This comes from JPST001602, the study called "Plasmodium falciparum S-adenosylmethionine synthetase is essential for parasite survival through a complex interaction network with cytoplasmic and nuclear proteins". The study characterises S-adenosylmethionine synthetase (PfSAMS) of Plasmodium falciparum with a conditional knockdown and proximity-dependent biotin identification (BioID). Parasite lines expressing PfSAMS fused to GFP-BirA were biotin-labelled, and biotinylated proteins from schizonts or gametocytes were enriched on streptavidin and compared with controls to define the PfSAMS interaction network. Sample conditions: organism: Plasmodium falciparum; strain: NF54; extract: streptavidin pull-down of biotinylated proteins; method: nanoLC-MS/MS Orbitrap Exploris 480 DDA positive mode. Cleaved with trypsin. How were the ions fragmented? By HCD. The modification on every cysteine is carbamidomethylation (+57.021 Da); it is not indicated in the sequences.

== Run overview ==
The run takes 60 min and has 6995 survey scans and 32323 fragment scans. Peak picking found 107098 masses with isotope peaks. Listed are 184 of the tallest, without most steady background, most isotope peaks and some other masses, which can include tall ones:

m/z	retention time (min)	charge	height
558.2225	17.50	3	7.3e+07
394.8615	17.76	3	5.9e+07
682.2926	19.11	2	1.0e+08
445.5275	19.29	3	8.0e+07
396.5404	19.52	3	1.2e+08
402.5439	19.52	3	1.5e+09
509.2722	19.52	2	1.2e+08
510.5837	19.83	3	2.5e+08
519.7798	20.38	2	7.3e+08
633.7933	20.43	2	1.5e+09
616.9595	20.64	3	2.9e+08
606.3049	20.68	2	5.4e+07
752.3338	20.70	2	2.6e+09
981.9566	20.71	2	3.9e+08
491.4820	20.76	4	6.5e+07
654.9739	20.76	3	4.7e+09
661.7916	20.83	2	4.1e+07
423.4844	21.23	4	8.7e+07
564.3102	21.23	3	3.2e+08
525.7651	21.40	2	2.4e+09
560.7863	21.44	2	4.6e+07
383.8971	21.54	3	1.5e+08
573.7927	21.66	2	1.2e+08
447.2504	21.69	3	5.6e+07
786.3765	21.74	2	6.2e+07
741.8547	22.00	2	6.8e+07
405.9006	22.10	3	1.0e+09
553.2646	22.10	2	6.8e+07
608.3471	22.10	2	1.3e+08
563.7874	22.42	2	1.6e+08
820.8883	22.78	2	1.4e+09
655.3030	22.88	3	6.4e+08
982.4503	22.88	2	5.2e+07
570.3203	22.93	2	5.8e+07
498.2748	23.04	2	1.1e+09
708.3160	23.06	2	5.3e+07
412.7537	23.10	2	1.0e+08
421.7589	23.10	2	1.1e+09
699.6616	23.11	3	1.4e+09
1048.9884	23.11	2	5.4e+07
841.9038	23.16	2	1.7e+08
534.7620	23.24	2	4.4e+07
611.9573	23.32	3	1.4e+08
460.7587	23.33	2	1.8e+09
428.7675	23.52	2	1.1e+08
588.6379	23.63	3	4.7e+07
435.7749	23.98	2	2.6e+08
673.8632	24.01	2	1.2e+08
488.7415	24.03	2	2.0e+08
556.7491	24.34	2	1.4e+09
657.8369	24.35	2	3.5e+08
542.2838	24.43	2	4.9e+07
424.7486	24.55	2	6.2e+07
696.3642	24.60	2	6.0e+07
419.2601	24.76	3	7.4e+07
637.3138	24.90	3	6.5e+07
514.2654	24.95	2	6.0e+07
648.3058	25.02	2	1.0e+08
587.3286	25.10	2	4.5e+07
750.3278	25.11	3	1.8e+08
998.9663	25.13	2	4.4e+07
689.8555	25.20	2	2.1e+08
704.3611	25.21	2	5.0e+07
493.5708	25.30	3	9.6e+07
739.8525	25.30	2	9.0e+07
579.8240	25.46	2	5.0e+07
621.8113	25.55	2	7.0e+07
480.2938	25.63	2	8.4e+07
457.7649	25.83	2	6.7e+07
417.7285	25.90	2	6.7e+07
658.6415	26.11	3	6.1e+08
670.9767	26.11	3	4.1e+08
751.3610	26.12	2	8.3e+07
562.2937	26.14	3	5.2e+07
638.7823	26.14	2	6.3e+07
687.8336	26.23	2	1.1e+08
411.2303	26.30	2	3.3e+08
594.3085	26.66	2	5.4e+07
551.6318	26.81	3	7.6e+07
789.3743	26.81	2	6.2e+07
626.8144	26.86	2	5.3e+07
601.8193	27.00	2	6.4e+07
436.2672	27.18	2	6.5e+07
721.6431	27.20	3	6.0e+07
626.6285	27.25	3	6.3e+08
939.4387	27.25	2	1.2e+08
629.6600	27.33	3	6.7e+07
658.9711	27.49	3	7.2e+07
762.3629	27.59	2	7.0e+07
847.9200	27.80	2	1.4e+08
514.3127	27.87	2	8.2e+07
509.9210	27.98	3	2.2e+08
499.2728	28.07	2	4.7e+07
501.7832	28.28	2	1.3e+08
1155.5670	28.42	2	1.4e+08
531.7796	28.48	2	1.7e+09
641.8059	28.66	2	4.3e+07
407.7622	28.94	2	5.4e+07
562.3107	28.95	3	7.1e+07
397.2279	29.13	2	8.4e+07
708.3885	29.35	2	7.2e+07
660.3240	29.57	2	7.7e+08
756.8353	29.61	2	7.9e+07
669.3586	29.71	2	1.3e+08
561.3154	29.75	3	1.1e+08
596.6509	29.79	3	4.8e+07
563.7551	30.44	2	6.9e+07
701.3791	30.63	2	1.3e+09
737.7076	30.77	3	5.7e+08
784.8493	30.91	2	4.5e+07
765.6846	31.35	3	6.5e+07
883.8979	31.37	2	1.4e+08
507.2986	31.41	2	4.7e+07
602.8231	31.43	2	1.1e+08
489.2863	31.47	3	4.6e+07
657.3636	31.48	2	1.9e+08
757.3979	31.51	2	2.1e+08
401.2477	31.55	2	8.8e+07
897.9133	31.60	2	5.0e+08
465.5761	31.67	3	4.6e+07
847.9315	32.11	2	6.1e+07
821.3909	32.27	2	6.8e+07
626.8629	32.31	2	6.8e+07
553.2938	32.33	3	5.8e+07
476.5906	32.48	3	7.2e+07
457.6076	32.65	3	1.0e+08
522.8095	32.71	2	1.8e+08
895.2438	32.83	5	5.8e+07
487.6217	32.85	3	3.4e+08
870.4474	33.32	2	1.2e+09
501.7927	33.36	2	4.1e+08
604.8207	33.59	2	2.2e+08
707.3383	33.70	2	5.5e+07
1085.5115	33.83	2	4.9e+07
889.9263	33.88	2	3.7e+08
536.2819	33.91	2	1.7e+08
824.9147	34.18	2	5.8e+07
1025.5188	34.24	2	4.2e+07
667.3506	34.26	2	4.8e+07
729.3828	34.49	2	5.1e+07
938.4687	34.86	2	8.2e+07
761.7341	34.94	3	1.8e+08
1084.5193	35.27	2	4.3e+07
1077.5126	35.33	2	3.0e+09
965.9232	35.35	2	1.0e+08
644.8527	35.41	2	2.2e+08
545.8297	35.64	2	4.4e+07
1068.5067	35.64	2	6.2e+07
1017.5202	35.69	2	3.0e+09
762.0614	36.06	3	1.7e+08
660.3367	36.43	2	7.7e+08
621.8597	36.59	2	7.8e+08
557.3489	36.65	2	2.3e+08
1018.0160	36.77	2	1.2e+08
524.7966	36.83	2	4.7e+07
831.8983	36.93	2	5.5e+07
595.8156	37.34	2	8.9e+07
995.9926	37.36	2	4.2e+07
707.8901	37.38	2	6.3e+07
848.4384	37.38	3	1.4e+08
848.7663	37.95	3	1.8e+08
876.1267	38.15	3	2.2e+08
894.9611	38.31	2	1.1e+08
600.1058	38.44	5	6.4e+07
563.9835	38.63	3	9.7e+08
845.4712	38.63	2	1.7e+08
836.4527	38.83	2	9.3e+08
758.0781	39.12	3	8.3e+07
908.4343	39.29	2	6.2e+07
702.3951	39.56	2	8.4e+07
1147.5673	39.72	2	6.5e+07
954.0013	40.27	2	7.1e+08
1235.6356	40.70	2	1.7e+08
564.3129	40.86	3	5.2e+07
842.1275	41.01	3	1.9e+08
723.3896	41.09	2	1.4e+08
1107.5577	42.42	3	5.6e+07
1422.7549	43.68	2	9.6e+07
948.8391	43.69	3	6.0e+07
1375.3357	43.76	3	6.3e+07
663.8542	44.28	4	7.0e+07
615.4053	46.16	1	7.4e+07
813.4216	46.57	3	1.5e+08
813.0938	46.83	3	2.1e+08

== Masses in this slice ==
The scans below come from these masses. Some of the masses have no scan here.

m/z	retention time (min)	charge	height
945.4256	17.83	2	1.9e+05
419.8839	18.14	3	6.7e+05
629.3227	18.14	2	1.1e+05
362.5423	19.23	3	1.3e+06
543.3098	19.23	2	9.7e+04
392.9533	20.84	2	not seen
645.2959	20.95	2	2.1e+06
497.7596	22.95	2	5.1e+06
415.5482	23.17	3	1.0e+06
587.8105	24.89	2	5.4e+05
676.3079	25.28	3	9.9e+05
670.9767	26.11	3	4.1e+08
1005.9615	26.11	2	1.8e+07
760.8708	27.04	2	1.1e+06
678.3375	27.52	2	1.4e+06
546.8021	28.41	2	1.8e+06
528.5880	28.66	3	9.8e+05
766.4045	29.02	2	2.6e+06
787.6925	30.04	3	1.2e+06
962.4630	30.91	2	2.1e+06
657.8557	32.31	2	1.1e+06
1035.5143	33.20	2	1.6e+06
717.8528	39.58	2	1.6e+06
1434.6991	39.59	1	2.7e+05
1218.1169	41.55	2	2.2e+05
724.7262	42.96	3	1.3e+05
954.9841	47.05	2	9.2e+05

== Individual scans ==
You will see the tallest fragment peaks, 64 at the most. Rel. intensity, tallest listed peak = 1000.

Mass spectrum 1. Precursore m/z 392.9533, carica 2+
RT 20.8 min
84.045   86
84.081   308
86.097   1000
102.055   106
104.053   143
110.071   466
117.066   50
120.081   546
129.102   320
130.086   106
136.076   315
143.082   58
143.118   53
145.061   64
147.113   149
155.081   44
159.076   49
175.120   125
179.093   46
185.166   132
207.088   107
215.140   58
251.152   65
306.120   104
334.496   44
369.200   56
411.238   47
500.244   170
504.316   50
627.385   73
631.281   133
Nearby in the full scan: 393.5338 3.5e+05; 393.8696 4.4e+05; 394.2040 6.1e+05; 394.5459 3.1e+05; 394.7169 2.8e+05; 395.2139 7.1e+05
Suggested sequence: unassigned

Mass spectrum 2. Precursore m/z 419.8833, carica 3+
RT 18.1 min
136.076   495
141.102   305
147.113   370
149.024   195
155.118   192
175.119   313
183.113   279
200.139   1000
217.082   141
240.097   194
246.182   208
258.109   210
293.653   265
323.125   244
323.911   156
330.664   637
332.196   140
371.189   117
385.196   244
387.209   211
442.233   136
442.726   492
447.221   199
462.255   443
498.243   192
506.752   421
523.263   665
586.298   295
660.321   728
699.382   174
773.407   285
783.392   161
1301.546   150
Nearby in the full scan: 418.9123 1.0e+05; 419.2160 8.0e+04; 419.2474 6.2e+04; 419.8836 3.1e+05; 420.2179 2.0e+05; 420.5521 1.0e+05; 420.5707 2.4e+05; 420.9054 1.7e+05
Suggested sequence: NIEQIHNYAR (high)
Peak annotations: a(2) (200.139), y(5) (660.321), y(4) (523.263), y(5)²⁺ (330.664), immonium Y (136.076), y(7)-NH3²⁺ (442.726), b(8)²⁺ (506.752), y(1) (175.119), y(6) (773.407), y(6)²⁺ (387.209), internal-EQ (258.109), internal-EQ-H2O (240.097)

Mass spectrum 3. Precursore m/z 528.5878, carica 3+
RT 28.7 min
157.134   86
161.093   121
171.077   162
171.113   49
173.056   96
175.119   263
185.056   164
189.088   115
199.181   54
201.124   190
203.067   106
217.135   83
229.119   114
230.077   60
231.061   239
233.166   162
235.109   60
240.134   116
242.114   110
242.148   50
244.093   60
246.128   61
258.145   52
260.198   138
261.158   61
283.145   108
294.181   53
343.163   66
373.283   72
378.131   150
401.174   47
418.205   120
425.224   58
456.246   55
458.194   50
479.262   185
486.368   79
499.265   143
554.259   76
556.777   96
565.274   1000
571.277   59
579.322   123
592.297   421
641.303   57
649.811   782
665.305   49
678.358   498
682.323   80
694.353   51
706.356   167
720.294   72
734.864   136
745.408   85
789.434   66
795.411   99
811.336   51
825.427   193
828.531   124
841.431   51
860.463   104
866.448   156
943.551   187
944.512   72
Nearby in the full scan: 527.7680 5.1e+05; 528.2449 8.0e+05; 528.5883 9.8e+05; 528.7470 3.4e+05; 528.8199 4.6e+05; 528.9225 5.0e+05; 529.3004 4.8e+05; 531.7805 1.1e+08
Suggested sequence: N[Deamidated]GLDADRFDYLQR (high)
Peak annotations: y(10)²⁺ (649.811), y(9)²⁺ (592.297), y(1) (175.119), y(11)²⁺ (706.356), y(7)²⁺ (499.265), y(12)²⁺ (734.864), y(4) (579.322), b(2) (173.056), y(8)²⁺ (556.777), a(3) (258.145), y(5) (694.353)

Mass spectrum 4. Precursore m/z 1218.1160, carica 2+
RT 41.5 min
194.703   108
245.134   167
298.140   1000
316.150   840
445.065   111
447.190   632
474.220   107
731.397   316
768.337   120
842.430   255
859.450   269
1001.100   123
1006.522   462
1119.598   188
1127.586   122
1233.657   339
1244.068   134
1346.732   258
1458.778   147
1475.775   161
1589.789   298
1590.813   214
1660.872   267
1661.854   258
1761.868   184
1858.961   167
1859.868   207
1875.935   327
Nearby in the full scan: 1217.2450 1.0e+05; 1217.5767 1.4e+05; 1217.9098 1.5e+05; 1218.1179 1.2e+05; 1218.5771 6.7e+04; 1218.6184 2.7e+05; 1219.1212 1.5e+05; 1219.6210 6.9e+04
Suggested sequence: DSIMINTADQLNLFQNEDIIK (high)
Peak annotations: b(3)-H2O (298.140), b(3) (316.150), b(4) (447.190), y(8) (1006.522), y(10) (1233.657), y(16) (1875.935), y(6) (731.397), y(13) (1589.789), y(7) (859.450), y(14) (1660.872), y(11) (1346.732), y(7)-NH3 (842.430), y(9) (1119.598), y(15) (1761.868)

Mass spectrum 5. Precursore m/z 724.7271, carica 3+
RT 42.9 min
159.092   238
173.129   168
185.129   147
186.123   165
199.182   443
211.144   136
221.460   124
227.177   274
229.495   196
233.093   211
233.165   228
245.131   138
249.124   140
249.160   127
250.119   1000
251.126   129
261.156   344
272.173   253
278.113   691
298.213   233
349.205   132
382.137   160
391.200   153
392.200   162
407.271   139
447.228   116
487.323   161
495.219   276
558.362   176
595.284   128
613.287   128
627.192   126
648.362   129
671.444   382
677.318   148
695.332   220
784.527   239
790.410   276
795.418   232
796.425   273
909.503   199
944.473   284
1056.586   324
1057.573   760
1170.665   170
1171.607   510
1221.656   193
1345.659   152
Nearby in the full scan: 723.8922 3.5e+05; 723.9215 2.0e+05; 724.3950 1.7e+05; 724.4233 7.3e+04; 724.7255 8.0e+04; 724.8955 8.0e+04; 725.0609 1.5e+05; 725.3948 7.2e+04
Suggested sequence: DEHILSISENSYLLALLNK (high)
Peak annotations: y(6) (671.444), y(2) (261.156), b(4) (495.219), b(7)-H2O (790.410), y(7) (784.527), internal-LLA (298.213), b(6) (695.332), y(5) (558.362), y(4) (487.323), b(3) (382.137), b(6)-H2O (677.318), b(11)²⁺ (613.287)

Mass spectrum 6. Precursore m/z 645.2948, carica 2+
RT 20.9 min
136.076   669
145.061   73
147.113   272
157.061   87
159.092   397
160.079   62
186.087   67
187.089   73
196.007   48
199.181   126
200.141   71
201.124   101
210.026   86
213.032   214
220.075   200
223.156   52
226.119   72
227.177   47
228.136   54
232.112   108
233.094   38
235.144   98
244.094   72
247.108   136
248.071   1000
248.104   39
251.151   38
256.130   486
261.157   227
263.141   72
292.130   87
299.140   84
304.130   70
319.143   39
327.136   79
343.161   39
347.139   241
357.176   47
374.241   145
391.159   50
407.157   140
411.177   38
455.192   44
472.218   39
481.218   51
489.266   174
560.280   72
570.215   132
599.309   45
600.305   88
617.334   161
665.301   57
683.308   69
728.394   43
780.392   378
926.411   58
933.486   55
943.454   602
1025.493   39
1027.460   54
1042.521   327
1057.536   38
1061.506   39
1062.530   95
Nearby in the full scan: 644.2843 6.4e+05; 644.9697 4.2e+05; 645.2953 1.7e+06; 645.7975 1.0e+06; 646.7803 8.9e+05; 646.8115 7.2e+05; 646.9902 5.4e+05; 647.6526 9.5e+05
Suggested sequence: SCVYYQDLNK (high)
Peak annotations: b(2) (248.071), immonium Y (136.076), y(7) (943.454), y(6) (780.392), y(8) (1042.521), y(1) (147.113), b(3) (347.139), y(2) (261.157), a(2) (220.075), y(4) (489.266), y(5) (617.334), y(3) (374.241), internal-YQD (407.157), internal-VY-CO (235.144), y(5)-NH3 (600.305), internal-YQ (292.130), internal-YY-CO (299.140), internal-YY (327.136), internal-VY (263.141), internal-QD (244.094), internal-LN-CO (200.141), internal-LN (228.136), internal-QDL (357.176), y(5)-H2O (599.309), internal-YYQ (455.192), internal-DLN (343.161), a(3) (319.143), y(8)-NH3 (1025.493)

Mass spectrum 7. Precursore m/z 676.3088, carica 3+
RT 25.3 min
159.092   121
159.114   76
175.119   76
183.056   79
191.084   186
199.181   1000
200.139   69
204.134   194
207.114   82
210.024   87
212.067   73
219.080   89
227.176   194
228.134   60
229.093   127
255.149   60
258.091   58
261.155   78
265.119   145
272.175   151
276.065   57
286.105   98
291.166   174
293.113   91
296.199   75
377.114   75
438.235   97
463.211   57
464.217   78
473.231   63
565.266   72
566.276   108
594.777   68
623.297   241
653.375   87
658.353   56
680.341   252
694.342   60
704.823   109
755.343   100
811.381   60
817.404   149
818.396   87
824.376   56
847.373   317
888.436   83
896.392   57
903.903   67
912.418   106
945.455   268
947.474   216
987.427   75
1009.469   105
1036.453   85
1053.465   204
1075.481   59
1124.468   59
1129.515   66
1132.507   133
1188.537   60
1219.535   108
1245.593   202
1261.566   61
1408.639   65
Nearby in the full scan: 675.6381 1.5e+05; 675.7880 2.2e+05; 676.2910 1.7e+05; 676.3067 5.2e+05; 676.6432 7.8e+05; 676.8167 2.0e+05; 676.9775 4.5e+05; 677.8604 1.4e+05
Suggested sequence: none found

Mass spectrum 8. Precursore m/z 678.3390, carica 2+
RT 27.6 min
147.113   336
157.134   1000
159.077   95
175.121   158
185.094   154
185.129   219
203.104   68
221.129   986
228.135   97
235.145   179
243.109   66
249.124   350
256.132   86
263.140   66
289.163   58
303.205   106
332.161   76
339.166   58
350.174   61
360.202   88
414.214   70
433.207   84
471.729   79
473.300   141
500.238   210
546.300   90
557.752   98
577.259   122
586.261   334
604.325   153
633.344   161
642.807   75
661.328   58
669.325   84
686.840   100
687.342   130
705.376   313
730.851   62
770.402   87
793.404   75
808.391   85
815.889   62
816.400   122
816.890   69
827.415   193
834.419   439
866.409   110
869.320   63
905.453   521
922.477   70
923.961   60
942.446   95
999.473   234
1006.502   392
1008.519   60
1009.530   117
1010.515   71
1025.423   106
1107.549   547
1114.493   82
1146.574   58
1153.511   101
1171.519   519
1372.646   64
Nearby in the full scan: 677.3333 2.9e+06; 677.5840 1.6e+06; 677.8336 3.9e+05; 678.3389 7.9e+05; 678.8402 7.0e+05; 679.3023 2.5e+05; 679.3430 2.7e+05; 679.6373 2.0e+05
Suggested sequence: TFTTAETMLNAR (high)
Peak annotations: a(2) (221.129), y(10) (1107.549), y(8) (905.453), y(7) (834.419), y(9) (1006.502), b(2) (249.124), y(6) (705.376), y(1) (175.121), y(5) (604.325), y(7)-H2O (816.400), y(3) (360.202), b(4)-H2O (433.207), parent-H2O²⁺ (669.325), b(3)-H2O (332.161), b(3) (350.174)

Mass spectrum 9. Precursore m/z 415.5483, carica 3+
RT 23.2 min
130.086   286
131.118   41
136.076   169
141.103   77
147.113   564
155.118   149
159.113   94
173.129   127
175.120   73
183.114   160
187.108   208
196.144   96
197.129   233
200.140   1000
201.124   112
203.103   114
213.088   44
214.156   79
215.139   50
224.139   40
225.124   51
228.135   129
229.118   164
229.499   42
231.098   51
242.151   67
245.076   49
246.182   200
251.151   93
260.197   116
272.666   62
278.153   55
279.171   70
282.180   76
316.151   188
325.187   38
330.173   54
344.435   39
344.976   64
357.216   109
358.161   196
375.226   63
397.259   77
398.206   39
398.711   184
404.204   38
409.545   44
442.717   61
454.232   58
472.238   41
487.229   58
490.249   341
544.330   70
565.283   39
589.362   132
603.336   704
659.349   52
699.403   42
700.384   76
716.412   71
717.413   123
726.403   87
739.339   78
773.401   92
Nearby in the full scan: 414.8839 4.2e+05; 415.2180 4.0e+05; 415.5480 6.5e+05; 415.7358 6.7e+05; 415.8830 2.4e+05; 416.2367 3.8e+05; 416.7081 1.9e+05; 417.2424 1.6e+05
Suggested sequence: QLTENDFHLK (high)
Peak annotations: y(1) (147.113), y(1)-NH3 (130.086), y(2) (260.197), y(6) (773.401), a(2) (214.156), y(3) (397.259), y(4) (544.330), b(2) (242.151), y(4)²⁺ (272.666), y(7)-H2O²⁺ (442.717), b(4)-H2O (454.232), y(5)²⁺ (330.173), y(5) (659.349), b(2)-NH3 (225.124), parent-H2O³⁺ (409.545), b(4) (472.238), b(2)-H2O (224.139), b(3)-H2O (325.187)

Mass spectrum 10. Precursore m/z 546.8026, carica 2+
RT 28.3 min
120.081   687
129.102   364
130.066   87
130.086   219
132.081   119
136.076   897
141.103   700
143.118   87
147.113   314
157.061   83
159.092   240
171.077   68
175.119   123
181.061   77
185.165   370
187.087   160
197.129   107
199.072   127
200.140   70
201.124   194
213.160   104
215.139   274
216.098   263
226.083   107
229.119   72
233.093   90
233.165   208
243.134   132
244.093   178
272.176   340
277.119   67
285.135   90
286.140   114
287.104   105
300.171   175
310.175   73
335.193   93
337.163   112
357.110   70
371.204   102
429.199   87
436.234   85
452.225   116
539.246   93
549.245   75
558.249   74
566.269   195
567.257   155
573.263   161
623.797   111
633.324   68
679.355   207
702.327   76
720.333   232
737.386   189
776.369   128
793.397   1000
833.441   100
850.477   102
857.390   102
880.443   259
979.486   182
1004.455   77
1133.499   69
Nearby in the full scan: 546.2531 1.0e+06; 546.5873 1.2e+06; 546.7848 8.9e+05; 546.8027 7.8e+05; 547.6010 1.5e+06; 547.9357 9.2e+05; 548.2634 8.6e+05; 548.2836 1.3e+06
Suggested sequence: IVDIINDYK (high)
Peak annotations: immonium Y (136.076), a(2) (185.165), y(1)-H2O (129.102), y(1) (147.113), y(7) (880.443), y(1)-NH3 (130.086), b(2) (213.160), y(4) (539.246), y(2) (310.175)
Likely co-fragmented peptide: NEFIEFHFSDSHK, 3+, precursor 546.25. Ions: b(2) (244.093), y(3) (371.204), y(5) (573.263), y(6) (720.333), y(7) (857.390), y(8) (1004.455), y(9) (1133.499)

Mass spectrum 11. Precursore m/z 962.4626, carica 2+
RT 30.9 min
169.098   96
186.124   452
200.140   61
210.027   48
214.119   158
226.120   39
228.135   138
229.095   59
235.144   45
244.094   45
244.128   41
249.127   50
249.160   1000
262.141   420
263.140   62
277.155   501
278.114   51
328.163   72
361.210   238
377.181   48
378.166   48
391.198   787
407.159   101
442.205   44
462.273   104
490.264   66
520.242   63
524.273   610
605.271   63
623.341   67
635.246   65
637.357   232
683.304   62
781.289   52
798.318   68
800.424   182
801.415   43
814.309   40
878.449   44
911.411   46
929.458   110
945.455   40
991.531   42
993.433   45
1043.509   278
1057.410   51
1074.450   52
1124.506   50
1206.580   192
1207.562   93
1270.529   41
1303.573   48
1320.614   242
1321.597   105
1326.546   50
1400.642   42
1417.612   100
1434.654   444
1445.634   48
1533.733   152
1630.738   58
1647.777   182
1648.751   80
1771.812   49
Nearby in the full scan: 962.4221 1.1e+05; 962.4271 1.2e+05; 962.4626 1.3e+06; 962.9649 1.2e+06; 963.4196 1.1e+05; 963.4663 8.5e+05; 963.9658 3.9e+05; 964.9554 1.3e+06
Suggested sequence: YINVNNYNEYIYVDK (high)
Peak annotations: a(2) (249.160), b(3) (391.198), y(4) (524.273), b(2) (277.155), internal-NV-CO (186.124), y(11) (1434.654), y(2) (262.141), y(8) (1043.509), y(10) (1320.614), y(3) (361.210), y(5) (637.357), y(9) (1206.580), y(13) (1647.777), y(6) (800.424), internal-NV (214.119), y(12) (1533.733), internal-IN (228.135), y(7) (929.458), a(4) (462.273), internal-YNE (407.159), internal-NVN (328.163), b(4) (490.264), internal-NEYI (520.242), internal-YV (263.140), internal-IN-CO (200.140), internal-NN (229.095), y(13)-NH3 (1630.738), internal-NY (278.114), b(9) (1124.506), internal-YVD (378.166), internal-YV-CO (235.144), internal-NE (244.094), internal-NVNN (442.205), b(11) (1400.642), y(2)-H2O (244.128), b(10)-NH3 (1270.529)

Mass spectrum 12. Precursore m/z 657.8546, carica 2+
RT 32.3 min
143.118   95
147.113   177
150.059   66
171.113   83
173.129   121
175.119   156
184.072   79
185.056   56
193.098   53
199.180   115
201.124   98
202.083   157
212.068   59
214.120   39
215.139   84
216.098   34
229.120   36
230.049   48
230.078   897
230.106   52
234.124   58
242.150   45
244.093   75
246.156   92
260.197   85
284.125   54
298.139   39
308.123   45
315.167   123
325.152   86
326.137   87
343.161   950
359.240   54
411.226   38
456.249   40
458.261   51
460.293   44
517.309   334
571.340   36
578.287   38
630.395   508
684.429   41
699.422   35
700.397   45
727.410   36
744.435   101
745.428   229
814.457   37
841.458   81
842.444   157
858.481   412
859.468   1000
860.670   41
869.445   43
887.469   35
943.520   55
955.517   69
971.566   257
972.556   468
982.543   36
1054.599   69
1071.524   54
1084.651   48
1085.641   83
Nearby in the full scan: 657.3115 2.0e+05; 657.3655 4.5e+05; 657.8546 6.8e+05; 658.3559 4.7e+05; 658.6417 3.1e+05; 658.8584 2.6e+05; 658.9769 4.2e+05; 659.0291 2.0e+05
Suggested sequence: none found

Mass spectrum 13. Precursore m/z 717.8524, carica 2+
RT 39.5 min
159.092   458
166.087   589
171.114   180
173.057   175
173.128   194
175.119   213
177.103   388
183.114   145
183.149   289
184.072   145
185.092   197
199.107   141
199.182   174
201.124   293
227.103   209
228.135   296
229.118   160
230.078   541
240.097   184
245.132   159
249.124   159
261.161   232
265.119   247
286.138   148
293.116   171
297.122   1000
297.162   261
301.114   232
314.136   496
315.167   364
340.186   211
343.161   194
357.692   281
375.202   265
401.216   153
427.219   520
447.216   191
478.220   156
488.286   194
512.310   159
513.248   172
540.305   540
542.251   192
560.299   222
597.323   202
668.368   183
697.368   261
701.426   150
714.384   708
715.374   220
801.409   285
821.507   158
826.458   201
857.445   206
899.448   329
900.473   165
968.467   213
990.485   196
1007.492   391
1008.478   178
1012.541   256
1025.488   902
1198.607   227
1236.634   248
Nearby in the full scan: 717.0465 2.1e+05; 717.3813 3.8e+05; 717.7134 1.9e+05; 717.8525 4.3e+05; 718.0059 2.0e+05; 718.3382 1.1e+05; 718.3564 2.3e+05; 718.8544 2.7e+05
Suggested sequence: SPELIGAGDQGIMF (high)
Peak annotations: y(2) (297.122), b(11) (1025.488), y(1) (166.087), b(5) (540.305), b(4) (427.219), b(3) (314.136), b(11)-H2O (1007.492), internal-GDQ (301.114), b(10) (968.467), internal-PEL (340.186), b(6) (597.323), b(2) (185.092), y(10)-H2O (990.485), b(7) (668.368), y(10) (1008.478), a(5) (512.310), a(3) (286.138)

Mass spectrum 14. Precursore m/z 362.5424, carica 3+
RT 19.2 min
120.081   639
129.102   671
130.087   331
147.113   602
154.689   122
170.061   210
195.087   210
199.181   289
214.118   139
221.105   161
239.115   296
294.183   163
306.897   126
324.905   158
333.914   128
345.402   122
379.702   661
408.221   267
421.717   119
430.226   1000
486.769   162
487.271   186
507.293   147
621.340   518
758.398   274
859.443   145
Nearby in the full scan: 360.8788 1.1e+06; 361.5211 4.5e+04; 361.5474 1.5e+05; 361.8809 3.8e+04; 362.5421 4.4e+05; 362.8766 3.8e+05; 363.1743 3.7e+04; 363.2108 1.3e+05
Suggested sequence: IITHNVNFK (high)
Peak annotations: y(7)²⁺ (430.226), y(1)-H2O (129.102), y(6)²⁺ (379.702), immonium F (120.081), y(1) (147.113), y(5) (621.340), y(1)-NH3 (130.087), internal-TH (239.115), a(2) (199.181), y(6) (758.398), y(3) (408.221), y(8)²⁺ M+1 (487.271), y(2) (294.183), y(8)²⁺ (486.769), internal-TH-H2O (221.105), y(4) (507.293), y(7) (859.443), internal-NV (214.118), y(7)-NH3²⁺ (421.717)

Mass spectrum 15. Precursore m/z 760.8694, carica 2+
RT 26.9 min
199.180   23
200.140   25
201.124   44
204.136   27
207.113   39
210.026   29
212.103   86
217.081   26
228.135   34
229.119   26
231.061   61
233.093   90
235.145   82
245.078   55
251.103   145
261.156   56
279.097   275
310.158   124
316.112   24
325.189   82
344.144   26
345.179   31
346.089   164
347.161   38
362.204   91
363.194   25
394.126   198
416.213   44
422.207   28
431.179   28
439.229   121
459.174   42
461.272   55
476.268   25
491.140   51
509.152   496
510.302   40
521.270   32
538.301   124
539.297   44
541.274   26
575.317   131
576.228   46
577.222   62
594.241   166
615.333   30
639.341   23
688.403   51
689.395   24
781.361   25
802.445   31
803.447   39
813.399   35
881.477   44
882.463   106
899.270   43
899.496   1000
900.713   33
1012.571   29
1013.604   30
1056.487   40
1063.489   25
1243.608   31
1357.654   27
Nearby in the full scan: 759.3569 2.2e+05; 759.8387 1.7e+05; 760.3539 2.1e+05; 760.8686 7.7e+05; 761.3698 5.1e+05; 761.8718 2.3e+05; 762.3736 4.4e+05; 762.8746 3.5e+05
Suggested sequence: YDDDIPNINVTNK (high)
Peak annotations: y(8) (899.496), b(4) (509.152), b(2) (279.097), b(3) (394.126), internal-DDD (346.089), a(2) (251.103), y(5) (575.317), internal-PNINV (538.301), internal-PNIN (439.229), y(8)-NH3 (882.463), y(3) (362.204), internal-PN (212.103), internal-IPN (325.189), internal-DD (231.061), y(2) (261.156), y(4) (461.272), y(6) (688.403), b(4)-H2O (491.140), y(8)-H2O (881.477), internal-VT (201.124), internal-DDDI (459.174), internal-NI (228.135), y(7) (802.445), y(3)-NH3 (345.179), y(9) (1012.571), y(12) (1357.654), internal-DDI (344.144), internal-DI (229.119), internal-NI-CO (200.140)

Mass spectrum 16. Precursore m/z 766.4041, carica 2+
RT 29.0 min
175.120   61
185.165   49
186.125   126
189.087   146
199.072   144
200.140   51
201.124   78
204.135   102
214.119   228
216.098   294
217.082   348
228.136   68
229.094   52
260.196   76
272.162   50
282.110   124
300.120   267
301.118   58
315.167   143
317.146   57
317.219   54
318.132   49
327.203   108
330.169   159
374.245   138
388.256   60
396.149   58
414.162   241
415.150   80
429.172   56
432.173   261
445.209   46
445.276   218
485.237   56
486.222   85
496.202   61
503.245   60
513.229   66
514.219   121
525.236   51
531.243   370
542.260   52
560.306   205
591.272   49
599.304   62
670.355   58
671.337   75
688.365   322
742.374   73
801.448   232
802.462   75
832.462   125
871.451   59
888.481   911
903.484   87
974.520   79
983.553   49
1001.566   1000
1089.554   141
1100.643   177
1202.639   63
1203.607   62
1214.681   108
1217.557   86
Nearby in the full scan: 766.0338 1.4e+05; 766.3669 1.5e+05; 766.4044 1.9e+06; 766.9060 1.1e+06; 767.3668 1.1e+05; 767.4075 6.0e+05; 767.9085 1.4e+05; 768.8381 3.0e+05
Suggested sequence: DTTNVLSIQDANIK (high)
Peak annotations: y(9) (1001.566), y(8) (888.481), b(5) (531.243), b(2) (217.082), y(6) (688.365), internal-TN (216.098), b(3)-H2O (300.120), b(4) (432.173), b(4)-H2O (414.162), y(7) (801.448), internal-NV (214.119), y(4) (445.276), y(5) (560.306), y(10) (1100.643), a(2) (189.087), b(2)-H2O (199.072), internal-TNV (315.167), y(3) (374.245), internal-NV-CO (186.125), b(5)-NH3 (514.219), y(11) (1214.681), internal-NVL (327.203), b(4)-NH3 (415.150), internal-LS (201.124), y(2) (260.196), y(6)-NH3 (671.337), internal-NI (228.136), b(5)-H2O (513.229), a(5) (503.245), y(8)-NH3 (871.451), y(6)-H2O (670.355), internal-TTN (317.146), internal-QDAN (429.172), internal-NI-CO (200.140), b(3) (318.132), y(9)-H2O (983.553)

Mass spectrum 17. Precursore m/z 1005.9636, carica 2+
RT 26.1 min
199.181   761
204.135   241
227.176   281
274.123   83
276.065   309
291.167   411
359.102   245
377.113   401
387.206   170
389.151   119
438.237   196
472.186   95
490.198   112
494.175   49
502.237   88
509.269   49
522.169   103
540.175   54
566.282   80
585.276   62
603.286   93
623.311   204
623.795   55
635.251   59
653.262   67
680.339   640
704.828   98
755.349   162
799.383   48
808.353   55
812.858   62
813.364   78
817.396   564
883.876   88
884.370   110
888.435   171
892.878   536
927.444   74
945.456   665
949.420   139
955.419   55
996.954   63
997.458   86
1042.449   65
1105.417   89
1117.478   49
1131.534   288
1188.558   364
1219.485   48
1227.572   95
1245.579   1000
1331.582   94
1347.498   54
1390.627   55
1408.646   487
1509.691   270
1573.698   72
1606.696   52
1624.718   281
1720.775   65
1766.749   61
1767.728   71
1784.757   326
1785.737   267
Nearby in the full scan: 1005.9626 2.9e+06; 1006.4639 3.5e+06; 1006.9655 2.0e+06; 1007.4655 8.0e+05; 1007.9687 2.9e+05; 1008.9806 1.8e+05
Suggested sequence: IICDTYGGWGAHGGGAFSGK (high)
Peak annotations: y(14) (1245.579), a(2) (199.181), y(11) (945.456), y(8) (680.339), y(9) (817.396), y(18)²⁺ (892.878), y(15) (1408.646), y(3) (291.167), internal-CDT (377.113), y(13) (1188.558), y(18) (1784.757), internal-CD (276.065), y(12) (1131.534), b(2) (227.176), y(17) (1624.718), y(16) (1509.691), internal-CDT-H2O (359.102), y(2) (204.135), y(7) (623.311), y(4) (438.237), y(10) (888.435), b(3) (387.206), y(16)²⁺ (755.349), y(19)²⁺ (949.420), internal-ICD (389.151), internal-ICDT (490.198), y(18)-NH3²⁺ (884.370), y(15)²⁺ (704.828), y(14)-H2O (1227.572), b(12) (1331.582), b(5) (603.286), y(18)-H2O²⁺ (883.876), b(4) (502.237), parent-NH3²⁺ (997.458), internal-IC (274.123), y(17)²⁺ M+1 (813.364), y(11)-H2O (927.444), b(16) (1573.698), y(18)-NH3 (1767.728), parent-H2O²⁺ (996.954), b(5)-H2O (585.276), y(17)²⁺ (812.858), y(18)-H2O (1766.749), y(15)-H2O (1390.627), internal-CDTY (540.175), y(17)-H2O (1606.696), y(5) (509.269), y(9)-H2O (799.383)

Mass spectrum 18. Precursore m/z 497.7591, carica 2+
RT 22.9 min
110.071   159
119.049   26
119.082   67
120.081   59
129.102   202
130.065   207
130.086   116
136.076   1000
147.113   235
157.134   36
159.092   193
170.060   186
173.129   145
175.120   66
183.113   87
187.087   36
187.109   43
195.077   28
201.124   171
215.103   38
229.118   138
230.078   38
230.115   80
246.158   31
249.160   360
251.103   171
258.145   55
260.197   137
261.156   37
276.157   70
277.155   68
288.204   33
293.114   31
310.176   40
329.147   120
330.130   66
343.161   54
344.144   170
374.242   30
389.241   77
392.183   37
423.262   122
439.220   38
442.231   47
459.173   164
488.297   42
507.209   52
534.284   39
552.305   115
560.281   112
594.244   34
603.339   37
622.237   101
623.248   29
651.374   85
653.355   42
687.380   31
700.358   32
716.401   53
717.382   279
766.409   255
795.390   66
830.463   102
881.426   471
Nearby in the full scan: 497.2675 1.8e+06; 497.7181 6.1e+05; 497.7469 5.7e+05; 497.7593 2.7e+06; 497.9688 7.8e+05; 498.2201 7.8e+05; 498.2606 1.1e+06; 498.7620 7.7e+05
Suggested sequence: IDDVEYIK (high)
Peak annotations: immonium Y (136.076), y(7) (881.426), y(6) (766.409), y(1) (147.113), y(1)-H2O (129.102), a(2) (201.124), b(3) (344.144), internal-DDVE (459.173), b(2) (229.118), y(2) (260.197), y(3) (423.262), y(1)-NH3 (130.086), y(4) (552.305), y(5) (651.374), internal-DDV (330.130), internal-DVEY (507.209), internal-DV-CO (187.109), internal-DV (215.103), internal-VEY (392.183), internal-EY (293.114)
Likely co-fragmented peptide: YLNDVIEK, 2+, precursor 497.27. Ions: y(2) (276.157), b(2) (277.155), y(3) (389.241), y(5) (603.339), y(6) (717.382), y(7) (830.463)

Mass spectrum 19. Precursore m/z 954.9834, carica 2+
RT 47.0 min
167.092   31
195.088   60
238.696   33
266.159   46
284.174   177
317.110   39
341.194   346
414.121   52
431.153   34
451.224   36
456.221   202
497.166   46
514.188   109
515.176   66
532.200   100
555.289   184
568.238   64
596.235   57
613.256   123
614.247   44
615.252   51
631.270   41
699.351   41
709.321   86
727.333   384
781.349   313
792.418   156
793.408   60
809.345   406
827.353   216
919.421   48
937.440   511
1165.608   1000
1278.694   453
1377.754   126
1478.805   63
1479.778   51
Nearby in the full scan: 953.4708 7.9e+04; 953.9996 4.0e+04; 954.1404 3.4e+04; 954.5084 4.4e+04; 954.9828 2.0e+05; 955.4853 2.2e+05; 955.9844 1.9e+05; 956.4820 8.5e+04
Suggested sequence: NSN[Deamidated]NTVLPYLPMLFER (medium); or N[Deamidated]SNNTVLPYLPMLFER (very low)
Peak annotations for the first candidate: y(9) (1165.608), y(10) (1278.694), b(7)-NH3 (727.333), y(11) (1377.754), b(6)-H2O (613.256), b(5)-H2O (514.188), b(5) (532.200), b(5)-NH3 (515.176), y(12) (1478.805), b(4)-NH3 (414.121), b(6)-NH3 (614.247), b(6) (631.270), b(3) (317.110), b(4) (431.153)

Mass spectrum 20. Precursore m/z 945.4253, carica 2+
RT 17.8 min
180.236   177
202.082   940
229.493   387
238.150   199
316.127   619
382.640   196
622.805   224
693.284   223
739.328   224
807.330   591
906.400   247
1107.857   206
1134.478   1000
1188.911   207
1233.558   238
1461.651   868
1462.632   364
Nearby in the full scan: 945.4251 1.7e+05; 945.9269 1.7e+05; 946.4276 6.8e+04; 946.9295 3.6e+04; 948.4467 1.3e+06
Suggested sequence: SNNINNVNNVNCGDDVK (high)
Peak annotations: y(10) (1134.478), b(2) (202.082), y(13) (1461.651), b(3) (316.127), y(7) (807.330), y(8) (906.400), y(11) (1233.558), b(7)-NH3 (739.328), y(6) (693.284)

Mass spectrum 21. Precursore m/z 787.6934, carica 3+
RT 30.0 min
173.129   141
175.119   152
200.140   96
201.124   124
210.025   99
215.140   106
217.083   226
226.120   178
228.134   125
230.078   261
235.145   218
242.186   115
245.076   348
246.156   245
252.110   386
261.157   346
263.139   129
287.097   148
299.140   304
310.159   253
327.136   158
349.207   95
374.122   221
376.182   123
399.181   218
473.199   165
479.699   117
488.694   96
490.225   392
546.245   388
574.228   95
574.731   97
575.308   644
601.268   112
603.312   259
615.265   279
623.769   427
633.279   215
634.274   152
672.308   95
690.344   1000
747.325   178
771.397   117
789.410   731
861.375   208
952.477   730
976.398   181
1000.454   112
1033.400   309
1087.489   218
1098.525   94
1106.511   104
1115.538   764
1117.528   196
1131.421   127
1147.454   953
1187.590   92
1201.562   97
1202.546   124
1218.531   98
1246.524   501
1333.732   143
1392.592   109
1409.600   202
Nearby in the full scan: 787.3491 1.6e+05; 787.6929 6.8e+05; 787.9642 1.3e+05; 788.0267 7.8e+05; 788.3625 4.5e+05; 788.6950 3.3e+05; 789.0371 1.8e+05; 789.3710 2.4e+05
Suggested sequence: HNFFSGGNDGNVYYVSLNDNK (high)
Peak annotations: y(6) (690.344), b(11) (1147.454), y(9) (1115.538), y(7) (789.410), y(8) (952.477), b(12) (1246.524), b(12)²⁺ (623.769), y(4) (490.225), b(4) (546.245), b(2) (252.110), y(2) (261.157), b(10) (1033.400), internal-YY-CO (299.140), b(5)-H2O (615.265), internal-ND (230.078), y(5) (603.312), b(3) (399.181), internal-VY-CO (235.145), b(5) (633.279), b(8) (861.375), b(13) (1409.600), b(9) (976.398), b(7) (747.325), y(4)-NH3 (473.199), internal-YY (327.136), internal-GND (287.097), internal-SL-CO (173.129), internal-VY (263.139), internal-LN (228.134), internal-SL (201.124), y(3) (376.182), b(9)-H2O²⁺ (479.699), y(7)-H2O (771.397), a(12) (1218.531), b(11)²⁺ M+1 (574.731), b(9)²⁺ (488.694), internal-LN-CO (200.140), b(11)²⁺ (574.228), y(9)-NH3 (1098.525)

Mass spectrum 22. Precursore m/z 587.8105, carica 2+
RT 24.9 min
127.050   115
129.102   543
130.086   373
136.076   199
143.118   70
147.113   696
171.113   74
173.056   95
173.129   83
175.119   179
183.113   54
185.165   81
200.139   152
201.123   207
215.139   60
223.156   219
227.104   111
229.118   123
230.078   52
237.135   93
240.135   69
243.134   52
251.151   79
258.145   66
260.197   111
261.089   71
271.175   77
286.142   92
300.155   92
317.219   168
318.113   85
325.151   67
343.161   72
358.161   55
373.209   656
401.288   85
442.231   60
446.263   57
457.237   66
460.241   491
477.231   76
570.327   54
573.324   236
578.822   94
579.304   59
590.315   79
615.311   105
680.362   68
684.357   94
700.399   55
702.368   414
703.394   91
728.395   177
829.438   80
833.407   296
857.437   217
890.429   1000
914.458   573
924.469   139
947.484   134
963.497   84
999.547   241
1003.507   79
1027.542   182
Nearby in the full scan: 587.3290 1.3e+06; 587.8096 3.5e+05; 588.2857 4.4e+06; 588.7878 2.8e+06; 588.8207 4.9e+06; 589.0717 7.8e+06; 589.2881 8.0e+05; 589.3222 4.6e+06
Suggested sequence: HIALTFETDK (fairly high)
Peak annotations: y(1) (147.113), y(1)-H2O (129.102), y(1)-NH3 (130.086), a(2) (223.156), y(8) (924.469), b(2) (251.151), b(8)²⁺ (457.237), parent-NH3²⁺ (579.304)
Likely co-fragmented peptide: GDLGMEISPEK, 2+, precursor 588.29. Ions: b(2) (173.056), b(3) (286.142), b(4) (343.161), y(3) (373.209), y(4) (460.241), y(5) (573.324), y(6) (702.368), y(7) (833.407), y(8) (890.429), y(9) (1003.507)

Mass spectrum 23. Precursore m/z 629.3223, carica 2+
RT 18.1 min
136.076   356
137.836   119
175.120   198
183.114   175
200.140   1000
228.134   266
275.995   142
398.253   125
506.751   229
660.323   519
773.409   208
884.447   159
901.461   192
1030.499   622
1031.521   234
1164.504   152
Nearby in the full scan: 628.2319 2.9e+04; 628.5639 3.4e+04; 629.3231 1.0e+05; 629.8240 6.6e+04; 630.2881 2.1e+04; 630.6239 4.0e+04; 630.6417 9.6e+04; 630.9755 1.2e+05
Same neutral mass as scan 2, in a different charge state and at about the same time. The peaks in common include scan 2's b(8)²⁺, y(1), y(5) and y(6).
Suggested sequence: NIEQIHNYAR (high)
Peak annotations: a(2) (200.140), y(8) (1030.499), y(5) (660.323), immonium Y (136.076), b(2) (228.134), b(8)²⁺ (506.751), y(6) (773.409), y(1) (175.120), y(7) (901.461), y(7)-NH3 (884.447)

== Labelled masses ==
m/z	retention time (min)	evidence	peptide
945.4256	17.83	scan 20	SNNINNVNNVNCGDDVK
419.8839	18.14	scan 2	NIEQIHNYAR
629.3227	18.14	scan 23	NIEQIHNYAR
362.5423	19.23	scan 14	IITHNVNFK
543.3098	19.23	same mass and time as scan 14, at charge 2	IITHNVNFK
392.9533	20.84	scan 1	unknown
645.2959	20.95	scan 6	SCVYYQDLNK
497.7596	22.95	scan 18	IDDVEYIK
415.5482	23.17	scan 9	QLTENDFHLK
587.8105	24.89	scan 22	HIALTFETDK
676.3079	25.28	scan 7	unknown
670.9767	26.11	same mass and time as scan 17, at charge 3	IICDTYGGWGAHGGGAFSGK
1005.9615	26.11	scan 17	IICDTYGGWGAHGGGAFSGK
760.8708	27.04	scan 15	YDDDIPNINVTNK
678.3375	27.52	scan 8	TFTTAETMLNAR
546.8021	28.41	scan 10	IVDIINDYK
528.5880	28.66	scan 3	N[Deamidated]GLDADRFDYLQR
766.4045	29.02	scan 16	DTTNVLSIQDANIK
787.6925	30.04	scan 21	HNFFSGGNDGNVYYVSLNDNK
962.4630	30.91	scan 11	YINVNNYNEYIYVDK
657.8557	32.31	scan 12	unknown
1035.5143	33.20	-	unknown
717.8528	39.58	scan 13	SPELIGAGDQGIMF
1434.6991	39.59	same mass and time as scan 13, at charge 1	SPELIGAGDQGIMF
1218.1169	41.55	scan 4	DSIMINTADQLNLFQNEDIIK
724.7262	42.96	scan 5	DEHILSISENSYLLALLNK
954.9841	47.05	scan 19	NSN[Deamidated]NTVLPYLPMLFER (site uncertain)